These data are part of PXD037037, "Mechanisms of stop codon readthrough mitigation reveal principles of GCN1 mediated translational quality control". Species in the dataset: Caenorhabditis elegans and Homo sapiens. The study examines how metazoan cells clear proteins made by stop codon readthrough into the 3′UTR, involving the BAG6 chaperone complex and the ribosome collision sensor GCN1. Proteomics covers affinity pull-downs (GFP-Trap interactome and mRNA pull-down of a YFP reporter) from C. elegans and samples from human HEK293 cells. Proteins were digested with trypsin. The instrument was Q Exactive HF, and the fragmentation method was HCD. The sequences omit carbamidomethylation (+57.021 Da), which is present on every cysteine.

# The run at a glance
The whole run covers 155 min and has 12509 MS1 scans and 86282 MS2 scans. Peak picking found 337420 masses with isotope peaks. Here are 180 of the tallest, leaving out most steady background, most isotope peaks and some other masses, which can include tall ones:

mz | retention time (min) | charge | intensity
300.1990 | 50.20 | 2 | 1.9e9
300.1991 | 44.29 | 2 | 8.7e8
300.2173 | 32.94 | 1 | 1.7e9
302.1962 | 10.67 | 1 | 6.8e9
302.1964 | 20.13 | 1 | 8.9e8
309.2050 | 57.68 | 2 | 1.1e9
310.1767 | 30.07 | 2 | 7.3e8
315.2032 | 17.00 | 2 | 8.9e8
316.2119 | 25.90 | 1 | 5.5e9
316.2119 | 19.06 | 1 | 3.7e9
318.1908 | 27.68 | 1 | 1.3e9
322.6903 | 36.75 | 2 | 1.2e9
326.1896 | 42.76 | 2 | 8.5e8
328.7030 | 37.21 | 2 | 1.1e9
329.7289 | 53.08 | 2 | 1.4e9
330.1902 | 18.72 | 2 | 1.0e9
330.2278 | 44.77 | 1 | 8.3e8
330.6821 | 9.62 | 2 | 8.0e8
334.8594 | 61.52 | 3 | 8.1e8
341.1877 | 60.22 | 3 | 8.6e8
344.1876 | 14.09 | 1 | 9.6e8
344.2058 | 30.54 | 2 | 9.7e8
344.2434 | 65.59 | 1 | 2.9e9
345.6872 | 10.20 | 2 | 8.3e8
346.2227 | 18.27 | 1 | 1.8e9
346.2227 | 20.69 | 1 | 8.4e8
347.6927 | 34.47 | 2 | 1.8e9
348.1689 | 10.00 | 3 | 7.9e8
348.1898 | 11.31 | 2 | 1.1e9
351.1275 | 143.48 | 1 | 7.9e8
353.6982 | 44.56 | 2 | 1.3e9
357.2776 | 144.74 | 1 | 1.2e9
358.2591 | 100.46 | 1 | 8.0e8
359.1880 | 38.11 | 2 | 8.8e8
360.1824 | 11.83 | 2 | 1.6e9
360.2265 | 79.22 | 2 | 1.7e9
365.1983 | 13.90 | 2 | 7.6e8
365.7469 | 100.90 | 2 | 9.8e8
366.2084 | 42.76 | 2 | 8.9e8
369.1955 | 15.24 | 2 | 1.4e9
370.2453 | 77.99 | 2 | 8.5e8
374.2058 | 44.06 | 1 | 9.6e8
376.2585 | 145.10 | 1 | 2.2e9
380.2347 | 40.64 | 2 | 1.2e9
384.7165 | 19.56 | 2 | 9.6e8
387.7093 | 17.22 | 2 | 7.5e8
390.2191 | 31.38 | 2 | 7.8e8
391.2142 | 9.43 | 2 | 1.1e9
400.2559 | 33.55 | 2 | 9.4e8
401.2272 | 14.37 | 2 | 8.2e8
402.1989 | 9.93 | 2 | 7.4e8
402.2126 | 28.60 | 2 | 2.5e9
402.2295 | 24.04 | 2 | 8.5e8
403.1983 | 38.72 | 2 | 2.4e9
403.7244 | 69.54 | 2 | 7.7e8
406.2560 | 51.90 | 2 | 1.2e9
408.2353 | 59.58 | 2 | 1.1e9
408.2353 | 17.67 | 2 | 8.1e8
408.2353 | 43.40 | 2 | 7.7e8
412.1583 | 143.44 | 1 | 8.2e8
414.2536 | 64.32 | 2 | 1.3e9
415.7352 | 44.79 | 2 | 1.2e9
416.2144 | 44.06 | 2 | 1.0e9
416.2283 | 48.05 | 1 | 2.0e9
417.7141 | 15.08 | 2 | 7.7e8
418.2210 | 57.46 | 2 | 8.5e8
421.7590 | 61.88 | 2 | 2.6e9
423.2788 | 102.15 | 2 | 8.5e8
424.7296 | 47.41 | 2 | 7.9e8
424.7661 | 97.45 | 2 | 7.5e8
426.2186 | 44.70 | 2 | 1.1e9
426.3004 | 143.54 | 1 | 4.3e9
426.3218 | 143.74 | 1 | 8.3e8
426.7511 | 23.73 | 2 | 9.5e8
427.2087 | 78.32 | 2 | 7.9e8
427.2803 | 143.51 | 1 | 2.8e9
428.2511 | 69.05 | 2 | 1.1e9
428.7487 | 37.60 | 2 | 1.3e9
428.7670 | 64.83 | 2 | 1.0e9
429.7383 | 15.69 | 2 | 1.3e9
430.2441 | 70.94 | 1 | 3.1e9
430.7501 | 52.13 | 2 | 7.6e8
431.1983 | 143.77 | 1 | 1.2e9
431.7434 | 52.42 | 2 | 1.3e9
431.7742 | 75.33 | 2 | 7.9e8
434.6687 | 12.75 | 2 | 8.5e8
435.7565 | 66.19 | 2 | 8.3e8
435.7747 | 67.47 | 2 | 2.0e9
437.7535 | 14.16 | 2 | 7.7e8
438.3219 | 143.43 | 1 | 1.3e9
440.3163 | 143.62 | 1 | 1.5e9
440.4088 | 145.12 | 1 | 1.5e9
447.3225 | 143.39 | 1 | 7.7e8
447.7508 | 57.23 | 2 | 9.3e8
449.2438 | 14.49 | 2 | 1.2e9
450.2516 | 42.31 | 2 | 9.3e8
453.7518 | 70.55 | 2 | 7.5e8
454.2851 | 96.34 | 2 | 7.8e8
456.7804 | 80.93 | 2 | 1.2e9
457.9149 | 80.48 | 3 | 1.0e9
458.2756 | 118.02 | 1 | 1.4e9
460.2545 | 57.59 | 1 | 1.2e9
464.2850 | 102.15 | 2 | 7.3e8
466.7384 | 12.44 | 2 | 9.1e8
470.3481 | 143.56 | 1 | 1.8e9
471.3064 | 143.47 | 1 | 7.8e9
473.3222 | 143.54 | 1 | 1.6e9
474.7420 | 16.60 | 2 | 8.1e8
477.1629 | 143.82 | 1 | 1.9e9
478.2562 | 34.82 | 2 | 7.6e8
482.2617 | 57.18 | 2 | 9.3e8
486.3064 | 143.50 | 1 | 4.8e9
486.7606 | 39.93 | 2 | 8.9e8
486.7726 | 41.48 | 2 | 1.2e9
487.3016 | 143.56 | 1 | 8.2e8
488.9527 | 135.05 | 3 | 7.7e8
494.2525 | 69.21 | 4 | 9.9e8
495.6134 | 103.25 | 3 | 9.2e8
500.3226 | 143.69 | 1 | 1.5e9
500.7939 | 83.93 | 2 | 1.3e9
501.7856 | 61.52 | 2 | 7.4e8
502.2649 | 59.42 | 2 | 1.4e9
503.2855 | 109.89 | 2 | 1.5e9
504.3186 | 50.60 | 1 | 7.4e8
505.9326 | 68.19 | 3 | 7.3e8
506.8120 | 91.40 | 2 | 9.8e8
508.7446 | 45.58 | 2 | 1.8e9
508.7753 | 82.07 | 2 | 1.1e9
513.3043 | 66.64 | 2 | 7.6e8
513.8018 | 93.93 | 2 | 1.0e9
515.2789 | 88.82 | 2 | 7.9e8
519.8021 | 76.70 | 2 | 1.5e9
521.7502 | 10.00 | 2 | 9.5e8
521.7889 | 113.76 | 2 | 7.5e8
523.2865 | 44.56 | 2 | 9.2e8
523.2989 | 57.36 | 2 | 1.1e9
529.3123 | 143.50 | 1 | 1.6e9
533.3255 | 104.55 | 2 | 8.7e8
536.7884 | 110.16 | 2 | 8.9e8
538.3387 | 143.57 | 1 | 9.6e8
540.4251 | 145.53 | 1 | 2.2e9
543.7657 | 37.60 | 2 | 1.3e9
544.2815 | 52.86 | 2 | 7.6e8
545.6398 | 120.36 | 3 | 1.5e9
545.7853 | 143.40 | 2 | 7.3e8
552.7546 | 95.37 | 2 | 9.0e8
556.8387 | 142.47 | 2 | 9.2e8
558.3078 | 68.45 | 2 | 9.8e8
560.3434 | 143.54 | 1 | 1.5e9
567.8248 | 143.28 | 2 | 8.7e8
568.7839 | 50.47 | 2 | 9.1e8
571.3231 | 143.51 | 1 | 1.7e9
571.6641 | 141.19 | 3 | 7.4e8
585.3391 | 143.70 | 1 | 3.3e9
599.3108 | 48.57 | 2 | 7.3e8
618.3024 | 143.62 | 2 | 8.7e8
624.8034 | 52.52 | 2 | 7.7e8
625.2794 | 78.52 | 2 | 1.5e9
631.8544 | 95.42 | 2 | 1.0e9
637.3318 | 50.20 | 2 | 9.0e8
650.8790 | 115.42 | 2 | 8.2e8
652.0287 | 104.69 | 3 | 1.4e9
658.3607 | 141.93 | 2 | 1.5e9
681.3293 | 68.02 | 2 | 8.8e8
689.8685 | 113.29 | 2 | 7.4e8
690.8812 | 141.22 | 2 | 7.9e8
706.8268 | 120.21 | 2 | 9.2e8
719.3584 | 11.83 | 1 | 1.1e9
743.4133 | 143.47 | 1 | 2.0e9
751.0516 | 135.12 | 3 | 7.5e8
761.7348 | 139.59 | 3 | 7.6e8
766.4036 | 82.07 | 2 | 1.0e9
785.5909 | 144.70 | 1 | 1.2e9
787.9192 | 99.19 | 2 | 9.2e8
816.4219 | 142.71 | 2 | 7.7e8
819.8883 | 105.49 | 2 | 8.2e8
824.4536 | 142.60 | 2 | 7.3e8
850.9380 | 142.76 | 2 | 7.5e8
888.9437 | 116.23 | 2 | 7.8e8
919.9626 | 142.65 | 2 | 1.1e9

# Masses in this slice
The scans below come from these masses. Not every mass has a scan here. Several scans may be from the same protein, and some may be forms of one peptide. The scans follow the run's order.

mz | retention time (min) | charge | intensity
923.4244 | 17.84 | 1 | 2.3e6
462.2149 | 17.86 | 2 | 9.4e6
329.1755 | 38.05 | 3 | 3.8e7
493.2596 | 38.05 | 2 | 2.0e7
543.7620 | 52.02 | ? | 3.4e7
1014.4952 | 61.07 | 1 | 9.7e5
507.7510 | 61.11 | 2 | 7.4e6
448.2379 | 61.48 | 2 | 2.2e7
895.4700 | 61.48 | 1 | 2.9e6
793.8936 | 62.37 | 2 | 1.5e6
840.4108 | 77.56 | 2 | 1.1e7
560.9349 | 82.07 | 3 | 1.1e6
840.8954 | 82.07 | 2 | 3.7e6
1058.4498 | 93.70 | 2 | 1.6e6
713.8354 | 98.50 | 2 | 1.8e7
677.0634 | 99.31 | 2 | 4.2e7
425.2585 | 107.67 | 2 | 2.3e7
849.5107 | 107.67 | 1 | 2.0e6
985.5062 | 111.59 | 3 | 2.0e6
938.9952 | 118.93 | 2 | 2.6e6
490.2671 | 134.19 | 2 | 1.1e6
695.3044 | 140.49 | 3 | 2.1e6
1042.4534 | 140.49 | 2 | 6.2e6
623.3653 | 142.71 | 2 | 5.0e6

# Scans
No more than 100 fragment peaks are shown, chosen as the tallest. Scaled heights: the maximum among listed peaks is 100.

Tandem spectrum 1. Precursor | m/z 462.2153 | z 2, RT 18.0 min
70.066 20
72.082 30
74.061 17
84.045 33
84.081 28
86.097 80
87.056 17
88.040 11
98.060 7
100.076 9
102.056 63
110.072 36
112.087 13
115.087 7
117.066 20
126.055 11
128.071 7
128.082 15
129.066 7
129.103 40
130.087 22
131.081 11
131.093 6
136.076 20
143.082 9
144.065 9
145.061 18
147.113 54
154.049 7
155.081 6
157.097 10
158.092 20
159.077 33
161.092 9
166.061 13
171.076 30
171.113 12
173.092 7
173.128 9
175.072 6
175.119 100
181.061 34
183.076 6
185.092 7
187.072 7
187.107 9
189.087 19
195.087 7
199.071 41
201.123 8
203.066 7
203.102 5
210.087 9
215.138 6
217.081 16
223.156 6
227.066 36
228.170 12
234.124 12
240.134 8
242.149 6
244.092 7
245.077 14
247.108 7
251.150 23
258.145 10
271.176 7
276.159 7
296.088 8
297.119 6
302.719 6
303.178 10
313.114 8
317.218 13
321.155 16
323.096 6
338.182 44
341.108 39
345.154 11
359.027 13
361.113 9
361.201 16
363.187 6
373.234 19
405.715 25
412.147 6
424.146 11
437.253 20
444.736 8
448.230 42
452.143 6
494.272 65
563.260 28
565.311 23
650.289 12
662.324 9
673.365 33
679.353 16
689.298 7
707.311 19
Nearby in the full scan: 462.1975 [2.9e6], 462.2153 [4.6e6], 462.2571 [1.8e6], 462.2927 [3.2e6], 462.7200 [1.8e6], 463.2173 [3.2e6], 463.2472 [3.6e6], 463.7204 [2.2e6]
Proposed peptide: EDNAGVYR
Assignment confidence: 99%
Also possible: nothing close
From: Basement membrane proteoglycan (unc-52, Q06561)
Assignments:
mz,ion
72.082,Imm-V
84.045,Imm-E-H2O
87.056,Imm-N
88.040,Imm-D
102.056,a1
112.087,Imm-R-NH3
136.076,Imm-Y
158.092,y1-NH3
175.119,y1
217.081,a2
227.066,b2-H2O
245.077,b2
321.155,y2-NH3
338.182,y2
341.108,b3-H2O
412.147,b4-H2O
437.253,y3
494.272,y4
565.311,y5
662.324,y6-NH3
679.353,y6

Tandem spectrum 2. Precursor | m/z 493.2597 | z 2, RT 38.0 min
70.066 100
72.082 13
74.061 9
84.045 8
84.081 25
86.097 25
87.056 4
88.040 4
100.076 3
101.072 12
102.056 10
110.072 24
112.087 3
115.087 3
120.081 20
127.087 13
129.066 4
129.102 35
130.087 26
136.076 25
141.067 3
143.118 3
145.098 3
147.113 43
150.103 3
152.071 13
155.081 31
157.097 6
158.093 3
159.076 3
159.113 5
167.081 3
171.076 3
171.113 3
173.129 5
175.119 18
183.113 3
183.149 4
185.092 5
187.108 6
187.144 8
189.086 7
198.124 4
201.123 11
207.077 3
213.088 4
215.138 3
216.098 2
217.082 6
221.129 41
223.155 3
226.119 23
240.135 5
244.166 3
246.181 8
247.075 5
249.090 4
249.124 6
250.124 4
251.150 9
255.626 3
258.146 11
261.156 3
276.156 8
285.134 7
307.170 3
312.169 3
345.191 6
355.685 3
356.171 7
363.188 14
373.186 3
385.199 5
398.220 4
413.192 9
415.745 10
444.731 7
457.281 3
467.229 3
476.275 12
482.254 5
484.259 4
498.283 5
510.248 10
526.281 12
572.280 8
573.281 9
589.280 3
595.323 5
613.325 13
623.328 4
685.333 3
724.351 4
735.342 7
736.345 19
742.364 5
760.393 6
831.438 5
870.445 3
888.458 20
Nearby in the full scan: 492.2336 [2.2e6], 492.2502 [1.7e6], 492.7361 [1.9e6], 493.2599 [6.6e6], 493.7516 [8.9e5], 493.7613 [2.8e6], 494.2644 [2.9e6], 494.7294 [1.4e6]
Proposed peptide: PGAFHLSEK
Assignment confidence: 99%
Also possible: nothing close
From: Basement membrane proteoglycan (unc-52, Q06561)
Assignments:
mz,ion
70.066,Imm-P
84.045,Imm-E-H2O
84.081,Imm-K-NH3
86.097,Imm-L/I
101.072,internal-GA-CO
102.056,Imm-E
110.072,Imm-H
120.081,Imm-F
127.087,a2
129.066,internal-GA
129.102,y1-H2O
130.087,y1-NH3
147.113,y1
155.081,b2
173.129,internal-LS-CO
183.113,internal-LS-H2O
189.086,internal-SE-CO
198.124,a3
201.123,internal-LS
217.082,internal-SE
223.155,internal-HL-CO
226.119,b3
251.150,internal-HL
255.626,b5^2+
258.146,y2-H2O
276.156,y2
285.134,internal-FH
307.170,y5^2+
312.169,b6^2+
345.191,a4
355.685,b7^2+
356.171,internal-AFH
363.188,y3
373.186,b4
398.220,internal-FHL
413.192,internal-GAFH
444.731,y8^2+
467.229,internal-HLSE
476.275,y4
482.254,a5
484.259,precursor-H2O^2+
510.248,b5
595.323,y5-H2O
613.325,y5
623.328,b6
760.393,y6
831.438,y7
870.445,y8-H2O
888.458,y8

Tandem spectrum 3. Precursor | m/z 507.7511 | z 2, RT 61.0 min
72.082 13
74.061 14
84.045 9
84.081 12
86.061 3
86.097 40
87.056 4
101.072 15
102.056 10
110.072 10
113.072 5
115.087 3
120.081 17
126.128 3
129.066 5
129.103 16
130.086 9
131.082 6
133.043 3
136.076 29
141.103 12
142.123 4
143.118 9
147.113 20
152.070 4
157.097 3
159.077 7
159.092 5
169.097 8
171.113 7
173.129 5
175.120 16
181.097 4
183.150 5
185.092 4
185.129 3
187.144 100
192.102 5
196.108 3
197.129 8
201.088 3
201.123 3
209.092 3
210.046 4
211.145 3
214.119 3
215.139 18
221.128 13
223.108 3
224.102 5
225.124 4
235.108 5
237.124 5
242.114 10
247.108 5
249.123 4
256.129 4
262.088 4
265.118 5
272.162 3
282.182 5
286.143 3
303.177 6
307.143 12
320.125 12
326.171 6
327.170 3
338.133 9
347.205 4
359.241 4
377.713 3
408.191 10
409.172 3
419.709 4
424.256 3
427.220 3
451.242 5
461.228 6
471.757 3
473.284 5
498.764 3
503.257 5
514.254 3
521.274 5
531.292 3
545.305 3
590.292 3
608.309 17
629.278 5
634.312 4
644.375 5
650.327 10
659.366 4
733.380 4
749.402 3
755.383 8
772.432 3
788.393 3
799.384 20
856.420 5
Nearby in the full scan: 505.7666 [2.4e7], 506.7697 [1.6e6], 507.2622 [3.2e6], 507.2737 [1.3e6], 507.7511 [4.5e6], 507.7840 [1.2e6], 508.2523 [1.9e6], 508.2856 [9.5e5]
Proposed peptide: GTTFSLTCK
Assignment confidence: 99%
Also possible: nothing close
From: Basement membrane proteoglycan (unc-52, Q06561)
Assignments:
mz,ion
74.061,Imm-T
84.081,Imm-K-NH3
86.097,Imm-L/I
120.081,Imm-F
129.103,y1-H2O
130.086,y1-NH3
131.082,a2
133.043,Imm-C(cam)
147.113,y1
159.077,b2
242.114,b3-H2O
307.143,y2
408.191,y3
419.709,y7-H2O^2+
503.257,y4-H2O
521.274,y4
590.292,y5-H2O
608.309,y5
755.383,y6
856.420,y7

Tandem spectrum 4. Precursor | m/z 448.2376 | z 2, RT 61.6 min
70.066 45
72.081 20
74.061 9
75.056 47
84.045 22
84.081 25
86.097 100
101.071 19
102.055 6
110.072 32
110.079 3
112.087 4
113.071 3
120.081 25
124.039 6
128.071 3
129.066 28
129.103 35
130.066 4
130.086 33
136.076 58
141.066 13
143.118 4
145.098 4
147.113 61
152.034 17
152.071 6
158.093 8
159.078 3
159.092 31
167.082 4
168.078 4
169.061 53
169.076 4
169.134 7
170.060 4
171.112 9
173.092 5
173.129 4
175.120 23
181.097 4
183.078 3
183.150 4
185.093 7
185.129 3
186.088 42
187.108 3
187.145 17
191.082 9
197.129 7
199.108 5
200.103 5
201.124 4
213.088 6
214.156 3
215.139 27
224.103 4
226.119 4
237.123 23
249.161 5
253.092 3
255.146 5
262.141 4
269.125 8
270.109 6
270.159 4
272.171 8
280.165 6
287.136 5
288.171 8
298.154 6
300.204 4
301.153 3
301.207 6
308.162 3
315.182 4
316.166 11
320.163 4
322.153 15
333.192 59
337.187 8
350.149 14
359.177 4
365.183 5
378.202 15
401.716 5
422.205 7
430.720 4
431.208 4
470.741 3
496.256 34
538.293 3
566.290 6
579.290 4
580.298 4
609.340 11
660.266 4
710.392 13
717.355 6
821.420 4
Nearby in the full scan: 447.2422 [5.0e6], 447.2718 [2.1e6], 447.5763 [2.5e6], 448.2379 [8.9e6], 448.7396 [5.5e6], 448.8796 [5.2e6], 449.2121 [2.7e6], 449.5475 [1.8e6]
Proposed peptide: GQTLYWK
Assignment confidence: 99%
Also possible: nothing close
From: Basement membrane proteoglycan (unc-52, Q06561)
Assignments:
mz,ion
74.061,Imm-T
84.045,Imm-Q-NH3
84.081,Imm-K-NH3
86.097,Imm-L/I
101.071,Imm-Q
129.103,y1-H2O
130.086,y1-NH3
136.076,Imm-Y
147.113,y1
158.093,a2
159.092,Imm-W
168.078,b2-H2O
169.061,b2-NH3
186.088,b2
187.145,internal-TL-CO
197.129,internal-TL-H2O
215.139,internal-TL
269.125,b3-H2O
270.109,b3-NH3
287.136,b3
315.182,y2-H2O
316.166,y2-NH3
322.153,internal-YW-CO
333.192,y2
350.149,internal-YW
378.202,internal-TLY
496.256,y3
609.340,y4
710.392,y5
821.420,y6-NH3

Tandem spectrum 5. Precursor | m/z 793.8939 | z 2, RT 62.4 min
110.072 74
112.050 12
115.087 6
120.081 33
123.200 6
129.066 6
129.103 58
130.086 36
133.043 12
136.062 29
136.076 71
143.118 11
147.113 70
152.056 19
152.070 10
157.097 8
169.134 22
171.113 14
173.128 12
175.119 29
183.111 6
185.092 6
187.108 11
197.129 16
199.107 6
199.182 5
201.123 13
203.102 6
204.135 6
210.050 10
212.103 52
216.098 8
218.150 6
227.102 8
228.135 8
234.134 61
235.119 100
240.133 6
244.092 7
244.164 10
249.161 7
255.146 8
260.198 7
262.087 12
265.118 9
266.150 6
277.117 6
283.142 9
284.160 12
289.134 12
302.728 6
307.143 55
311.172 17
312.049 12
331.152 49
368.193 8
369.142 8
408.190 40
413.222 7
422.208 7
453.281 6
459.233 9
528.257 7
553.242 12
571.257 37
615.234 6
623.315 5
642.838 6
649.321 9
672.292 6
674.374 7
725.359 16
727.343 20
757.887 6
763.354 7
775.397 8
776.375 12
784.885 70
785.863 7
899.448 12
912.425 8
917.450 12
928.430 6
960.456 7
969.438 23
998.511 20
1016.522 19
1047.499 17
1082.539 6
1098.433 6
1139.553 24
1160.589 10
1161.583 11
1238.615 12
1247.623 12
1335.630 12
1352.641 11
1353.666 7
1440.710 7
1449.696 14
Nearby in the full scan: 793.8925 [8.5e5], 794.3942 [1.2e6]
Proposed peptide: HPNVGLGNAGVYTCK
Assignment confidence: 99%
Also possible: nothing close
From: Basement membrane proteoglycan (unc-52, Q06561)
Assignments:
mz,ion
110.072,Imm-H
129.066,internal-AG
129.103,y1-H2O
130.086,y1-NH3
133.043,Imm-C(cam)
136.076,Imm-Y
143.118,internal-GL-CO
147.113,y1
157.097,internal-VG
171.113,internal-GL
212.103,internal-PN
228.135,internal-GLG
235.119,b2
262.087,internal-TC
265.118,internal-YT
289.134,y2-H2O
307.143,y2
311.172,internal-PNV
331.152,b3-H2O
368.193,internal-PNVG
408.190,y3
422.208,b9-NH3^2+
459.233,b10^2+
553.242,y4-H2O
571.257,y4
725.359,y14^2+
727.343,y6
784.885,precursor-H2O^2+
899.448,b10-H2O
912.425,y8
917.450,b10
969.438,y9
998.511,b11-H2O
1016.522,b11
1082.539,y10
1139.553,y11
1161.583,b12-H2O
1238.615,y12
1335.630,y13-NH3
1352.641,y13
1449.696,y14

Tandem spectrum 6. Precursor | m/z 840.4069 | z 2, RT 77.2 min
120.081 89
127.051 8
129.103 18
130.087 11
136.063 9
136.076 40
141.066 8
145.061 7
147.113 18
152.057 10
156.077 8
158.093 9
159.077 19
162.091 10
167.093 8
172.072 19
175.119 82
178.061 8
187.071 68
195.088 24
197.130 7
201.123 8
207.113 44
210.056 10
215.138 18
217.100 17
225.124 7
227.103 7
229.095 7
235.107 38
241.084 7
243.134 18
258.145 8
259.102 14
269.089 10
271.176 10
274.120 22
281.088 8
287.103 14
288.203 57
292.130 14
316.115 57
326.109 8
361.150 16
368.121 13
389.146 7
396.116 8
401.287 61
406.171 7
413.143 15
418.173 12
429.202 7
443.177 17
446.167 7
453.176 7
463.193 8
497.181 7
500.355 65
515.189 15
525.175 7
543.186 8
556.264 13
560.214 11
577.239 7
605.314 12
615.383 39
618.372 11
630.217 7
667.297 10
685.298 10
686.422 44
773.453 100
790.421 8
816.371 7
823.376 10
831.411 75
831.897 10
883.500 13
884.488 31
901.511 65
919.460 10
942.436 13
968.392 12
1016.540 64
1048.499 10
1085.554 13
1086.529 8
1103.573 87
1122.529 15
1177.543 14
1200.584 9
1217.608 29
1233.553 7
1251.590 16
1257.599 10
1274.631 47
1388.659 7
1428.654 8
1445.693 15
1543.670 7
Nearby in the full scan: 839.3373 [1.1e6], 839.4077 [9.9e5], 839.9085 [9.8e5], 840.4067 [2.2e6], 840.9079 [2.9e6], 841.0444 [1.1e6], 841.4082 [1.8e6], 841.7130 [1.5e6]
Proposed peptide: FSGNGNSDQSADVILR
Assignment confidence: 99%
Also possible: nothing close
From: Basement membrane proteoglycan (unc-52, Q06561)
Assignments:
mz,ion
120.081,Imm-F
127.051,internal-SG-H2O
141.066,internal-SA-H2O
145.061,internal-SG
158.093,y1-NH3
159.077,internal-SA
172.072,internal-GN
175.119,y1
187.071,internal-AD
207.113,a2
217.100,b2-H2O
229.095,internal-GNG
235.107,b2
259.102,internal-SGN
271.176,y2-NH3
274.120,b3-H2O
288.203,y2
292.130,b3
389.146,b4-NH3
401.287,y3
406.171,b4
446.167,b5-NH3
463.193,b5
500.355,y4
560.214,b6-NH3
577.239,b6
615.383,y5
686.422,y6
773.453,y7
831.411,precursor-H2O^2+
831.897,precursor-NH3^2+
883.500,y8-H2O
884.488,y8-NH3
901.511,y8
1016.540,y9
1085.554,y10-H2O
1086.529,y10-NH3
1103.573,y10
1200.584,y11-NH3
1217.608,y11
1257.599,y12-NH3
1274.631,y12
1388.659,y13
1428.654,y14-NH3
1445.693,y14

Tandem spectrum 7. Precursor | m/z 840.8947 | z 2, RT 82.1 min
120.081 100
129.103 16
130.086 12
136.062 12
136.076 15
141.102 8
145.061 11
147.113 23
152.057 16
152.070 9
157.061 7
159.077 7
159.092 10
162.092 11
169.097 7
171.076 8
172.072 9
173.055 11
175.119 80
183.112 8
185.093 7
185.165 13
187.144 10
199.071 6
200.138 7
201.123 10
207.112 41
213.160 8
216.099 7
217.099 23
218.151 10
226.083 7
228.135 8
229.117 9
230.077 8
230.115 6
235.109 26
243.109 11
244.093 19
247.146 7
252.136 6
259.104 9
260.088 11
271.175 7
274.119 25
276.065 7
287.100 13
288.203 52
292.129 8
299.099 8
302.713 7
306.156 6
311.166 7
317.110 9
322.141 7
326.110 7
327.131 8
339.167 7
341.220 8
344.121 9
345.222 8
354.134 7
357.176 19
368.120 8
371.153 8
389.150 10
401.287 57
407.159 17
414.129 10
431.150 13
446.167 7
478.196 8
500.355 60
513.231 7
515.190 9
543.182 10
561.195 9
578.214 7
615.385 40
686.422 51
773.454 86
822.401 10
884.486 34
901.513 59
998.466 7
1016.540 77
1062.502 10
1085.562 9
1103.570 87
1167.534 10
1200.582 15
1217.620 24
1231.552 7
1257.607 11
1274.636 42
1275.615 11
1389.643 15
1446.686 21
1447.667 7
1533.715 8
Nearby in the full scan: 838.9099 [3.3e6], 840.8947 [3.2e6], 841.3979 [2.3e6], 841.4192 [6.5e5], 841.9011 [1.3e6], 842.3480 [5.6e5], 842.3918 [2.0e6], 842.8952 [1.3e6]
Relative to scan 6, this peptide measures about 0.98 Da heavier. Shared peaks include that scan's y5, y6, y7, y8, y9, y10, y11 and y12. Shifted by that mass: that scan's b6 to 578.214, y14 to 1446.686.
Proposed peptide: FSGN[+0.9840]GNSDQSADVILR
Assignment confidence: 99%
Also possible: nothing close
From: Basement membrane proteoglycan (unc-52, Q06561)
Assignments:
mz,ion
120.081,Imm-F
145.061,internal-SG
159.077,internal-SA
172.072,internal-GN
173.055,internal-GN[+0.9840]
175.119,y1
185.165,internal-VI-CO
207.112,a2
213.160,internal-VI
216.099,internal-QS
217.099,b2-H2O
230.077,internal-GN[+0.9840]G
235.109,b2
244.093,internal-DQ
259.104,internal-GNS
260.088,internal-SGN[+0.9840]
271.175,y2-NH3
274.119,b3-H2O
287.100,internal-N[+0.9840]GN
288.203,y2
292.129,b3
299.099,internal-NSD-H2O
317.110,internal-NSD
344.121,internal-GN[+0.9840]GN
389.150,b4-H2O
401.287,y3
407.159,b4
446.167,b5-H2O
500.355,y4
561.195,b6-NH3
578.214,b6
615.385,y5
686.422,y6
773.454,y7
884.486,y8-NH3
901.513,y8
1016.540,y9
1085.562,y10-H2O
1103.570,y10
1200.582,y11-NH3
1217.620,y11
1257.607,y12-NH3
1274.636,y12
1446.686,y14
1533.715,y15

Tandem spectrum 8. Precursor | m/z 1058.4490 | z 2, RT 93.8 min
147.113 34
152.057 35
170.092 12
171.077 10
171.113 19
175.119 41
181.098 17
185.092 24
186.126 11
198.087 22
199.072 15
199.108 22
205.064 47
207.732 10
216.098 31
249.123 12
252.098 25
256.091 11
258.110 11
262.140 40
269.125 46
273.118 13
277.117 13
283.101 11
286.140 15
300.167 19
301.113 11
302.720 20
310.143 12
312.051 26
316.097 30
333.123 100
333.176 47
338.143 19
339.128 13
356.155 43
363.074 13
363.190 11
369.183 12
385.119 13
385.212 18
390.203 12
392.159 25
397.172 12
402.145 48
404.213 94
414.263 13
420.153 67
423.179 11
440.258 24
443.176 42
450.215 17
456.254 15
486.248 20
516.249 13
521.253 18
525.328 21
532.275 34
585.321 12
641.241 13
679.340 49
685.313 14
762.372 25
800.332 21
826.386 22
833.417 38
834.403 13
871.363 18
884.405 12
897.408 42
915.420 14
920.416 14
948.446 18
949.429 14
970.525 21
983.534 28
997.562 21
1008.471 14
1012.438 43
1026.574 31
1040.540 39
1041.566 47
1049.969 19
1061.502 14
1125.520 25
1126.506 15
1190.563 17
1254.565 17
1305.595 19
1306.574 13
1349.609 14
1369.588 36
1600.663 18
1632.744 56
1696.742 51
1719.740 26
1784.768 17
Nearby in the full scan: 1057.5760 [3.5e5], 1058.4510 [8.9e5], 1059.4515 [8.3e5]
Proposed peptide: M[+15.9949]GQSPTEDELDAM[+15.9949]FQAADK
Assignment confidence: 99%
Also possible: nothing close
From: EF-hand domain-containing protein (cal-5, Q18136)
Assignments:
mz,ion
147.113,y1
205.064,b2
258.110,internal-AAD
262.140,y2
269.125,b3-CH4SO
273.118,internal-GQS
286.140,internal-SPT
316.097,b3-NH3
333.123,b3
333.176,y3
356.155,b4-CH4SO
392.159,a4
402.145,b4-H2O
404.213,y4
420.153,b4
443.176,internal-PTED
532.275,y5
679.340,y6
762.372,y7-CH4SO
826.386,y7
833.417,y8-CH4SO
897.408,y8
948.446,y9-CH4SO
1012.438,y9
1125.520,y10
1190.563,y11-CH4SO
1254.565,y11
1305.595,y12-CH4SO
1369.588,y12
1632.744,y15-CH4SO
1696.742,y15

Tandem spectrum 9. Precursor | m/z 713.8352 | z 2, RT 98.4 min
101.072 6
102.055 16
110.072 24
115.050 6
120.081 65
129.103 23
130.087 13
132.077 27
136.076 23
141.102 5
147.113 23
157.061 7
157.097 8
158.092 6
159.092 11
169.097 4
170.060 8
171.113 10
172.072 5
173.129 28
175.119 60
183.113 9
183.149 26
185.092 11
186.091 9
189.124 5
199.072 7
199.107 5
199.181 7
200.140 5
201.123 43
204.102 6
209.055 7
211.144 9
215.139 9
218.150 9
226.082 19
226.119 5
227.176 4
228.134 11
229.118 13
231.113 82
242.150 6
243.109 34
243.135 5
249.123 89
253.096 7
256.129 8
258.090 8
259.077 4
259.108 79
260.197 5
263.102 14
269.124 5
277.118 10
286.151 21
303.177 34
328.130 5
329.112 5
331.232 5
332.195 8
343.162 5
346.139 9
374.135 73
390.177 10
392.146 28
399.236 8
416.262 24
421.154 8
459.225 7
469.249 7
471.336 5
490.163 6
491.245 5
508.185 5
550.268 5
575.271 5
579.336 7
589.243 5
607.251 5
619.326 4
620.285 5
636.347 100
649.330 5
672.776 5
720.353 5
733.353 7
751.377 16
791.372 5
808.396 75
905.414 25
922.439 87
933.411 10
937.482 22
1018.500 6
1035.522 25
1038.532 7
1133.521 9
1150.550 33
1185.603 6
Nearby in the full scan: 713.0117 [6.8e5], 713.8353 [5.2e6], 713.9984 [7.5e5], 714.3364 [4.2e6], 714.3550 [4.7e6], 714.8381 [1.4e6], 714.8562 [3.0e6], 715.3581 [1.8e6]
Proposed peptide: EFDLNGDGYIQR
Assignment confidence: 99%
Also possible: nothing close
From: EF-hand domain-containing protein (cal-5, Q18136)
Assignments:
mz,ion
101.072,Imm-Q
102.055,a1
120.081,Imm-F
136.076,Imm-Y
158.092,y1-NH3
172.072,internal-NG
175.119,y1
200.140,internal-LN-CO
201.123,internal-DL-CO
228.134,internal-LN
229.118,internal-DL
242.150,internal-IQ
249.123,a2
259.108,b2-H2O
263.102,internal-FD
277.118,b2
286.151,y2-NH3
303.177,y2
343.162,internal-DLN
374.135,b3-H2O
392.146,b3
399.236,y3-NH3
416.262,y3
619.326,y5-NH3
636.347,y5
751.377,y6
791.372,y7-NH3
808.396,y7
905.414,y8-NH3
922.439,y8
1018.500,y9-NH3
1035.522,y9
1133.521,y10-NH3
1150.550,y10
Probably mixed in: NQFTPCYSVLAK, 2+, precursor 714.35. Ions: y1 147.113, y2 218.150, b2 243.109, y3 331.232, b3 390.177, y8 937.482, y9 1038.532, y10 1185.603

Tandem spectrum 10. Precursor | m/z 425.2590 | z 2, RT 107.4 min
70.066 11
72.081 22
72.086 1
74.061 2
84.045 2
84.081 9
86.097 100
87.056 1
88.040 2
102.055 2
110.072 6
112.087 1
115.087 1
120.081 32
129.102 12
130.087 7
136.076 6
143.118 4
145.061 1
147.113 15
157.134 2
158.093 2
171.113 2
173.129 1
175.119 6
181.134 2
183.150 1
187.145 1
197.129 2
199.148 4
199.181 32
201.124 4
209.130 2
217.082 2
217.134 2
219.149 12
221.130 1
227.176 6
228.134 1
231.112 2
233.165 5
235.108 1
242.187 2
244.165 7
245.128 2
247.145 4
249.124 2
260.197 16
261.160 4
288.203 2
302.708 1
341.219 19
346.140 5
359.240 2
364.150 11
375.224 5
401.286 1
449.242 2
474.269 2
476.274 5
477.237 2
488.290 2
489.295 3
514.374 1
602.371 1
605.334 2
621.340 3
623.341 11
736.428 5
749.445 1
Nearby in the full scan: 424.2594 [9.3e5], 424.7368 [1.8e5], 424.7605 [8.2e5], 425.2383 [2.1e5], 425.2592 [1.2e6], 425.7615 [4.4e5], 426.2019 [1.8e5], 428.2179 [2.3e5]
Proposed peptide: LLFTDLK
Assignment confidence: 98%
Also possible: nothing close
From: Basement membrane proteoglycan (unc-52, Q06561)
Assignments:
mz,ion
74.061,Imm-T
84.081,Imm-K-NH3
86.097,Imm-L/I
88.040,Imm-D
120.081,Imm-F
129.102,y1-H2O
130.087,y1-NH3
147.113,y1
199.181,a2
217.082,internal-TD
221.130,internal-FT-CO
227.176,b2
231.112,internal-FT-H2O
233.165,internal-LF-CO
242.187,y2-H2O
249.124,internal-FT
260.197,y2
261.160,internal-LF
346.140,internal-FTD-H2O
364.150,internal-FTD
375.224,y3
476.274,y4
477.237,internal-LFTD
605.334,y5-H2O
623.341,y5
736.428,y6

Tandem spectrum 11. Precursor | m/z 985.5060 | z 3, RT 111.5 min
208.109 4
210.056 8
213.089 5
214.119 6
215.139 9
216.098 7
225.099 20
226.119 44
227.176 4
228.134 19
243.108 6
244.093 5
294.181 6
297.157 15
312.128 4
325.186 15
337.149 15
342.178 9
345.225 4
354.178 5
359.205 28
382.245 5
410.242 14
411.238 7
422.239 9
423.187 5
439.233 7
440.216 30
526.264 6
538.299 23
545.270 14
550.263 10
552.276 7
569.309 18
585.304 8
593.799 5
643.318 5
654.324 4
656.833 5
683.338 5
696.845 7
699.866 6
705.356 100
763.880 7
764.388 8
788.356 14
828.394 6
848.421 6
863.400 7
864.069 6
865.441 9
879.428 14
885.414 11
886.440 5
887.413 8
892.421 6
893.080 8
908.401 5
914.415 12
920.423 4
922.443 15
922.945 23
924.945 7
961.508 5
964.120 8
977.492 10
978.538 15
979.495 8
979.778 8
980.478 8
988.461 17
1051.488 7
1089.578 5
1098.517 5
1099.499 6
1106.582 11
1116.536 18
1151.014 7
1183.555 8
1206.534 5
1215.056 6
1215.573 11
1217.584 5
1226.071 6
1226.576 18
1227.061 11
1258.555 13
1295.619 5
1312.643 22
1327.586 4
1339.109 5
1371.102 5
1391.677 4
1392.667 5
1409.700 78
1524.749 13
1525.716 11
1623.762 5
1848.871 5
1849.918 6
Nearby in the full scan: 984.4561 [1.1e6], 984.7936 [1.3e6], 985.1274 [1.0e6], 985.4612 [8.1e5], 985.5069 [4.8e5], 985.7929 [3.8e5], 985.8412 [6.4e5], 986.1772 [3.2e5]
Proposed peptide: LNVNQPQAIQPQVDPPVQTVNEGEPSR
Assignment confidence: 99%
Also possible: nothing close
From: Basement membrane proteoglycan (unc-52, Q06561)
Assignments:
mz,ion
213.089,internal-DP
214.119,internal-NV
216.098,internal-NE-CO
226.119,internal-QP
228.134,b2
243.108,internal-NQ
244.093,internal-NE
294.181,internal-PPV
297.157,internal-PQA
325.186,internal-PQV
342.178,y3-NH3
354.178,internal-QPQ
359.205,y3
410.242,internal-PQAI
422.239,internal-PPVQ
439.233,internal-VNQP
440.216,internal-PQVD
538.299,internal-PQAIQ
545.270,y5
550.263,y10-NH3^2+
552.276,b5-NH3
569.309,b5
656.833,y12^2+
696.845,y13-NH3^2+
705.356,y13^2+
788.356,y7
848.421,b8-NH3
865.441,b8
887.413,y8
924.945,y17^2+
961.508,b9-NH3
978.538,b9
979.495,precursor-H2O^3+
980.478,y18-NH3^2+
988.461,y9
1089.578,b10-NH3
1098.517,y10-H2O
1099.499,y10-NH3
1106.582,b10
1116.536,y10
1215.573,y11
1295.619,y12-NH3
1312.643,y12
1391.677,y13-H2O
1392.667,y13-NH3
1409.700,y13
1524.749,y14

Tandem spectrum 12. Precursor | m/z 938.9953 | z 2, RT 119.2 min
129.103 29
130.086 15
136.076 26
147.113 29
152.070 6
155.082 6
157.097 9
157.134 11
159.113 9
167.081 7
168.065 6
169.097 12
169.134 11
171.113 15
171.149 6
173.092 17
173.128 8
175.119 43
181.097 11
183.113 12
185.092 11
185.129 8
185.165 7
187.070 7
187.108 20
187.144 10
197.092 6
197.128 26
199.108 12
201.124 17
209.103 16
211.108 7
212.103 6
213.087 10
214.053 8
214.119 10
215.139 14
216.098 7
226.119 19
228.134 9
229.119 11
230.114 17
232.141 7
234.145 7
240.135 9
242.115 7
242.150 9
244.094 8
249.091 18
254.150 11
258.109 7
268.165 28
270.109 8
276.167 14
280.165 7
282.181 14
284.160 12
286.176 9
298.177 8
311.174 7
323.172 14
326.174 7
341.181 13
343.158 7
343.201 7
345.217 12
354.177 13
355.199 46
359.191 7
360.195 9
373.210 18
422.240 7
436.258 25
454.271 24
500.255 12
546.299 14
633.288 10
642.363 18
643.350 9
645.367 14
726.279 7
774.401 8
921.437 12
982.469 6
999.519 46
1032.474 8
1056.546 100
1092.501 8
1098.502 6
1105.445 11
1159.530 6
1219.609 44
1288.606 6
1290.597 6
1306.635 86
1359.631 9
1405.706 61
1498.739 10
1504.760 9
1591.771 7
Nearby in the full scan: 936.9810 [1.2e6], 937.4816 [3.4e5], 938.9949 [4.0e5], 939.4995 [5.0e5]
Proposed peptide: ATLSVVSYGPQEVSNGLR
Assignment confidence: 99%
Also possible: nothing close
From: Basement membrane proteoglycan (unc-52, Q06561)
Assignments:
mz,ion
136.076,Imm-Y
155.082,b2-H2O
159.113,internal-SV-CO
169.097,internal-SV-H2O
171.113,internal-GL
173.092,b2
173.128,internal-LS-CO
175.119,y1
183.113,internal-LS-H2O
187.108,internal-SV
187.144,internal-TL-CO
197.128,internal-TL-H2O
201.124,internal-LS
211.108,internal-EV-H2O
215.139,internal-TL
226.119,internal-PQ
229.119,internal-EV
230.114,internal-QE-CO
258.109,internal-QE
268.165,b3-H2O
286.176,b3
355.199,b4-H2O
373.210,b4
454.271,b5-H2O
546.299,y5
645.367,y6
774.401,y7
999.519,y9
1056.546,y10
1219.609,y11
1306.635,y12
1405.706,y13
1504.760,y14

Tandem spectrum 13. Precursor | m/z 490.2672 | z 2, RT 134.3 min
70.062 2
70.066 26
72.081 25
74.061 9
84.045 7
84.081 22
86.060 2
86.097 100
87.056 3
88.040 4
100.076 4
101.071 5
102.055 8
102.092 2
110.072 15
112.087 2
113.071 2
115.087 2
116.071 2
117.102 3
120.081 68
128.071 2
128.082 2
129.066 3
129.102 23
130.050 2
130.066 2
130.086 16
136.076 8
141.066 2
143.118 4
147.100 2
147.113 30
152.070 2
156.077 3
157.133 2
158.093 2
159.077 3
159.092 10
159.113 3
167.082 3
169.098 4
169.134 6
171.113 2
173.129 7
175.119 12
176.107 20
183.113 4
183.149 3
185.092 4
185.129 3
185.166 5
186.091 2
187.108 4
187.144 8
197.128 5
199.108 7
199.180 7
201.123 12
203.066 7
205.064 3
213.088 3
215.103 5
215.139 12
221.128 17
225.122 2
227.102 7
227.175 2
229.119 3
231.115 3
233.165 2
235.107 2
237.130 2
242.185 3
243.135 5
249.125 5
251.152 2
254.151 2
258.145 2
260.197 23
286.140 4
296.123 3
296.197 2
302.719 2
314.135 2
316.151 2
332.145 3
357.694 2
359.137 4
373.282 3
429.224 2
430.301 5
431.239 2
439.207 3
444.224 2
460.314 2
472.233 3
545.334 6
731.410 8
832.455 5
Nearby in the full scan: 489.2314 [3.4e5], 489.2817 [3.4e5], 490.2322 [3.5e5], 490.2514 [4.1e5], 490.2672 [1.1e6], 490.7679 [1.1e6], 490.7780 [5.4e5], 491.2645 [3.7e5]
Proposed peptide: FTWDGLLK
Assignment confidence: 99%
Also possible: nothing close
From: Endoribonuclease endu-1 (endu-1, Q21109)
Assignments:
mz,ion
74.061,Imm-T
84.081,Imm-K-NH3
86.097,Imm-L/I
88.040,Imm-D
120.081,Imm-F
129.102,y1-H2O
130.086,y1-NH3
143.118,internal-GL-CO
147.113,y1
159.092,Imm-W
171.113,internal-GL
199.180,internal-LL-CO
221.128,a2
227.175,internal-LL
231.115,b2-H2O
242.185,y2-H2O
249.125,b2
260.197,y2
286.140,internal-DGL
357.694,y6-NH3^2+
359.137,internal-WDG
373.282,y3
430.301,y4
545.334,y5
731.410,y6
832.455,y7

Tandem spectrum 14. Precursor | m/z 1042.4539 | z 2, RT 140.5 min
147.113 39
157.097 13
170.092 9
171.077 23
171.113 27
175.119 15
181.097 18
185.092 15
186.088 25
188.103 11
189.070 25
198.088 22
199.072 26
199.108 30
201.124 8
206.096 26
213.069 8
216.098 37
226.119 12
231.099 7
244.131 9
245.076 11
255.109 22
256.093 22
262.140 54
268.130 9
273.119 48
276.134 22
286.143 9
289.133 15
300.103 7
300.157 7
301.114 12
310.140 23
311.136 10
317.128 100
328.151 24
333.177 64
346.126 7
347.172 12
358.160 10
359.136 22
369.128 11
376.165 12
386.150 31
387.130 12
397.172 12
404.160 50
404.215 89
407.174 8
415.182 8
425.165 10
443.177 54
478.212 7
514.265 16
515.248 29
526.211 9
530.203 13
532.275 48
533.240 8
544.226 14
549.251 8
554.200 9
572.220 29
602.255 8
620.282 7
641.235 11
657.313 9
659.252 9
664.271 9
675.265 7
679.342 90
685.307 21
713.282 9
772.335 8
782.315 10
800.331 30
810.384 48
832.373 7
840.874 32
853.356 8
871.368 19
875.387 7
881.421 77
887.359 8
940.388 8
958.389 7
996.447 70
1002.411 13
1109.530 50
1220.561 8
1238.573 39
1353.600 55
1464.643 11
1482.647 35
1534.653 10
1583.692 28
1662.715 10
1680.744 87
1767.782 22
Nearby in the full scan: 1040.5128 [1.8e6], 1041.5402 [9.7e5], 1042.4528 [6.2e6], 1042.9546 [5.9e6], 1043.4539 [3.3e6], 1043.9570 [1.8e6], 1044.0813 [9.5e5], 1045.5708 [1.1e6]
Relative to scan 8, this peptide measures about 31.99 Da lighter. Shared peaks include that scan's y1, y2, y3, y4, y5 and y6.
Proposed peptide: MGQSPTEDELDAMFQAADK
Assignment confidence: 99%
Also possible: nothing close
From: EF-hand domain-containing protein (cal-5, Q18136)
Assignments:
mz,ion
147.113,y1
157.097,internal-SP-CO
171.113,internal-PT-CO
181.097,internal-PT-H2O
185.092,internal-SP
186.088,internal-GQ
188.103,internal-QS-CO
189.070,b2
198.088,internal-QS-H2O
199.108,internal-PT
216.098,internal-QS
231.099,internal-TE
244.131,y2-H2O
245.076,internal-ED
255.109,internal-GQS-H2O
262.140,y2
273.119,internal-GQS
276.134,internal-FQ
289.133,a3
300.103,b3-NH3
300.157,internal-LDA
310.140,internal-PTE-H2O
317.128,b3
328.151,internal-PTE
333.177,y3
346.126,internal-TED
347.172,internal-FQA
358.160,internal-DEL
376.165,a4
386.150,b4-H2O
387.130,b4-NH3
404.160,b4
404.215,y4
407.174,internal-MFQ
415.182,internal-SPTE
443.177,internal-PTED
478.212,internal-AMFQ
514.265,y5-H2O
515.248,y5-NH3
532.275,y5
572.220,internal-PTEDE
679.342,y6
685.307,internal-PTEDEL
810.384,y7
840.874,y15^2+
875.387,y16-H2O^2+
881.421,y8
996.447,y9
1109.530,y10
1220.561,y11-H2O
1238.573,y11
1353.600,y12
1464.643,y13-H2O
1482.647,y13
1583.692,y14
1680.744,y15
1767.782,y16

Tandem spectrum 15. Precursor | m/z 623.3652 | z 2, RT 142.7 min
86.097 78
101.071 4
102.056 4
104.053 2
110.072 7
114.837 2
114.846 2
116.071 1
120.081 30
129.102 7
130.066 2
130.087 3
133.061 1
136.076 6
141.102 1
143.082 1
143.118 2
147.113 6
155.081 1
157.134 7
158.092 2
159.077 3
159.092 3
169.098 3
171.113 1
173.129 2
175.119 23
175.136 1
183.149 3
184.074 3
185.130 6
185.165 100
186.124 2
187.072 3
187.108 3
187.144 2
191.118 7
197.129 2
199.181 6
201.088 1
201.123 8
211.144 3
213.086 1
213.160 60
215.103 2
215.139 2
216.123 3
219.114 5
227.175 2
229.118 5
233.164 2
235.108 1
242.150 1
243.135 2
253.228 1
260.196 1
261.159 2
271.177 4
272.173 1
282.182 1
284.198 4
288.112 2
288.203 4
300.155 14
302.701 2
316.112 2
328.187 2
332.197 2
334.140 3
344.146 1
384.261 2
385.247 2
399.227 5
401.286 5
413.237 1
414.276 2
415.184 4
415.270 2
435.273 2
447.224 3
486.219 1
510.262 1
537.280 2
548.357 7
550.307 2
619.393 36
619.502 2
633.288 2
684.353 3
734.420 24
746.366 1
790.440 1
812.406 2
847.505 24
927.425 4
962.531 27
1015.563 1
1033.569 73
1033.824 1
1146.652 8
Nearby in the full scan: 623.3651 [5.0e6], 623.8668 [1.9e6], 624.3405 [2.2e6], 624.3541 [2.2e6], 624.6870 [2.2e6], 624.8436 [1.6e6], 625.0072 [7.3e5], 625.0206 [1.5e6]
Proposed peptide: VLADLDAFLIR
Assignment confidence: 99%
Also possible: nothing close
From: Basement membrane proteoglycan (unc-52, Q06561)
Assignments:
mz,ion
86.097,Imm-L/I
120.081,Imm-F
157.134,internal-LA-CO
158.092,y1-NH3
159.077,internal-AD-CO
175.119,y1
185.130,internal-LA
185.165,a2
187.072,internal-AD
191.118,internal-AF-CO
199.181,internal-LI-CO
201.123,internal-DL-CO
213.160,b2
219.114,internal-AF
227.175,internal-LI
229.118,internal-DL
233.164,internal-FL-CO
261.159,internal-FL
271.177,y2-NH3
284.198,b3
288.203,y2
300.155,internal-LAD
332.197,internal-AFL
334.140,internal-DAF
344.146,internal-DLD
384.261,y3-NH3
399.227,b4
401.286,y3
413.237,internal-LADL
415.184,internal-ADLD
447.224,internal-LDAF
548.357,y4
619.393,y5
734.420,y6
847.505,y7
962.531,y8
1015.563,y9-H2O
1033.569,y9
1146.652,y10

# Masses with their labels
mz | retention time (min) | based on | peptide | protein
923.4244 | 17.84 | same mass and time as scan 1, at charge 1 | EDNAGVYR | unc-52
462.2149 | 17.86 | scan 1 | EDNAGVYR | unc-52
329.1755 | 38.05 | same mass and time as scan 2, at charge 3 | PGAFHLSEK | unc-52
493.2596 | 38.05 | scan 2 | PGAFHLSEK | unc-52
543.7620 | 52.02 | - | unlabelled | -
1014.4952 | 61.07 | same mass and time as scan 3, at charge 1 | GTTFSLTCK | unc-52
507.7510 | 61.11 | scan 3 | GTTFSLTCK | unc-52
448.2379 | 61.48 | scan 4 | GQTLYWK | unc-52
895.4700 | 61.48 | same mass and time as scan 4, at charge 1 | GQTLYWK | unc-52
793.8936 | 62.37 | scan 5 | HPNVGLGNAGVYTCK | unc-52
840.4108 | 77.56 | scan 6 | FSGNGNSDQSADVILR | unc-52
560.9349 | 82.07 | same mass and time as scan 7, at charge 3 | FSGN[+0.9840]GNSDQSADVILR | unc-52
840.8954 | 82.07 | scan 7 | FSGN[+0.9840]GNSDQSADVILR | unc-52
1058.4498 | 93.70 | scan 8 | M[+15.9949]GQSPTEDELDAM[+15.9949]FQAADK | cal-5
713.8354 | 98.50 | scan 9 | EFDLNGDGYIQR | cal-5
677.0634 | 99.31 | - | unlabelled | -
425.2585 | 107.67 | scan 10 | LLFTDLK | unc-52
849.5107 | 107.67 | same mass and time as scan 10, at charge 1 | LLFTDLK | unc-52
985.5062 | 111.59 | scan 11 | LNVNQPQAIQPQVDPPVQTVNEGEPSR | unc-52
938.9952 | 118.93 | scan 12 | ATLSVVSYGPQEVSNGLR | unc-52
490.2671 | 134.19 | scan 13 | FTWDGLLK | endu-1
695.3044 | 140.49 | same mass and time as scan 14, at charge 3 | MGQSPTEDELDAMFQAADK | cal-5
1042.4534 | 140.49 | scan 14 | MGQSPTEDELDAMFQAADK | cal-5
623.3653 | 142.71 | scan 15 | VLADLDAFLIR | unc-52

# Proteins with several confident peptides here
- Scans 1, 2, 3, 4, 5, 6, 7, 10, 11, 12 and 15: 10 peptides of Basement membrane proteoglycan (unc-52, Q06561). These scans cover residues 127-144, 286-294, 416-424, 588-598, 786-792, 815-830, 1498-1524, 2040-2054 and 2405-2419 of its 3375 residues.
- Scans 8, 9 and 14: 2 peptides of EF-hand domain-containing protein (cal-5, Q18136). These scans cover residues 29-40 and 50-68 of its 156 residues.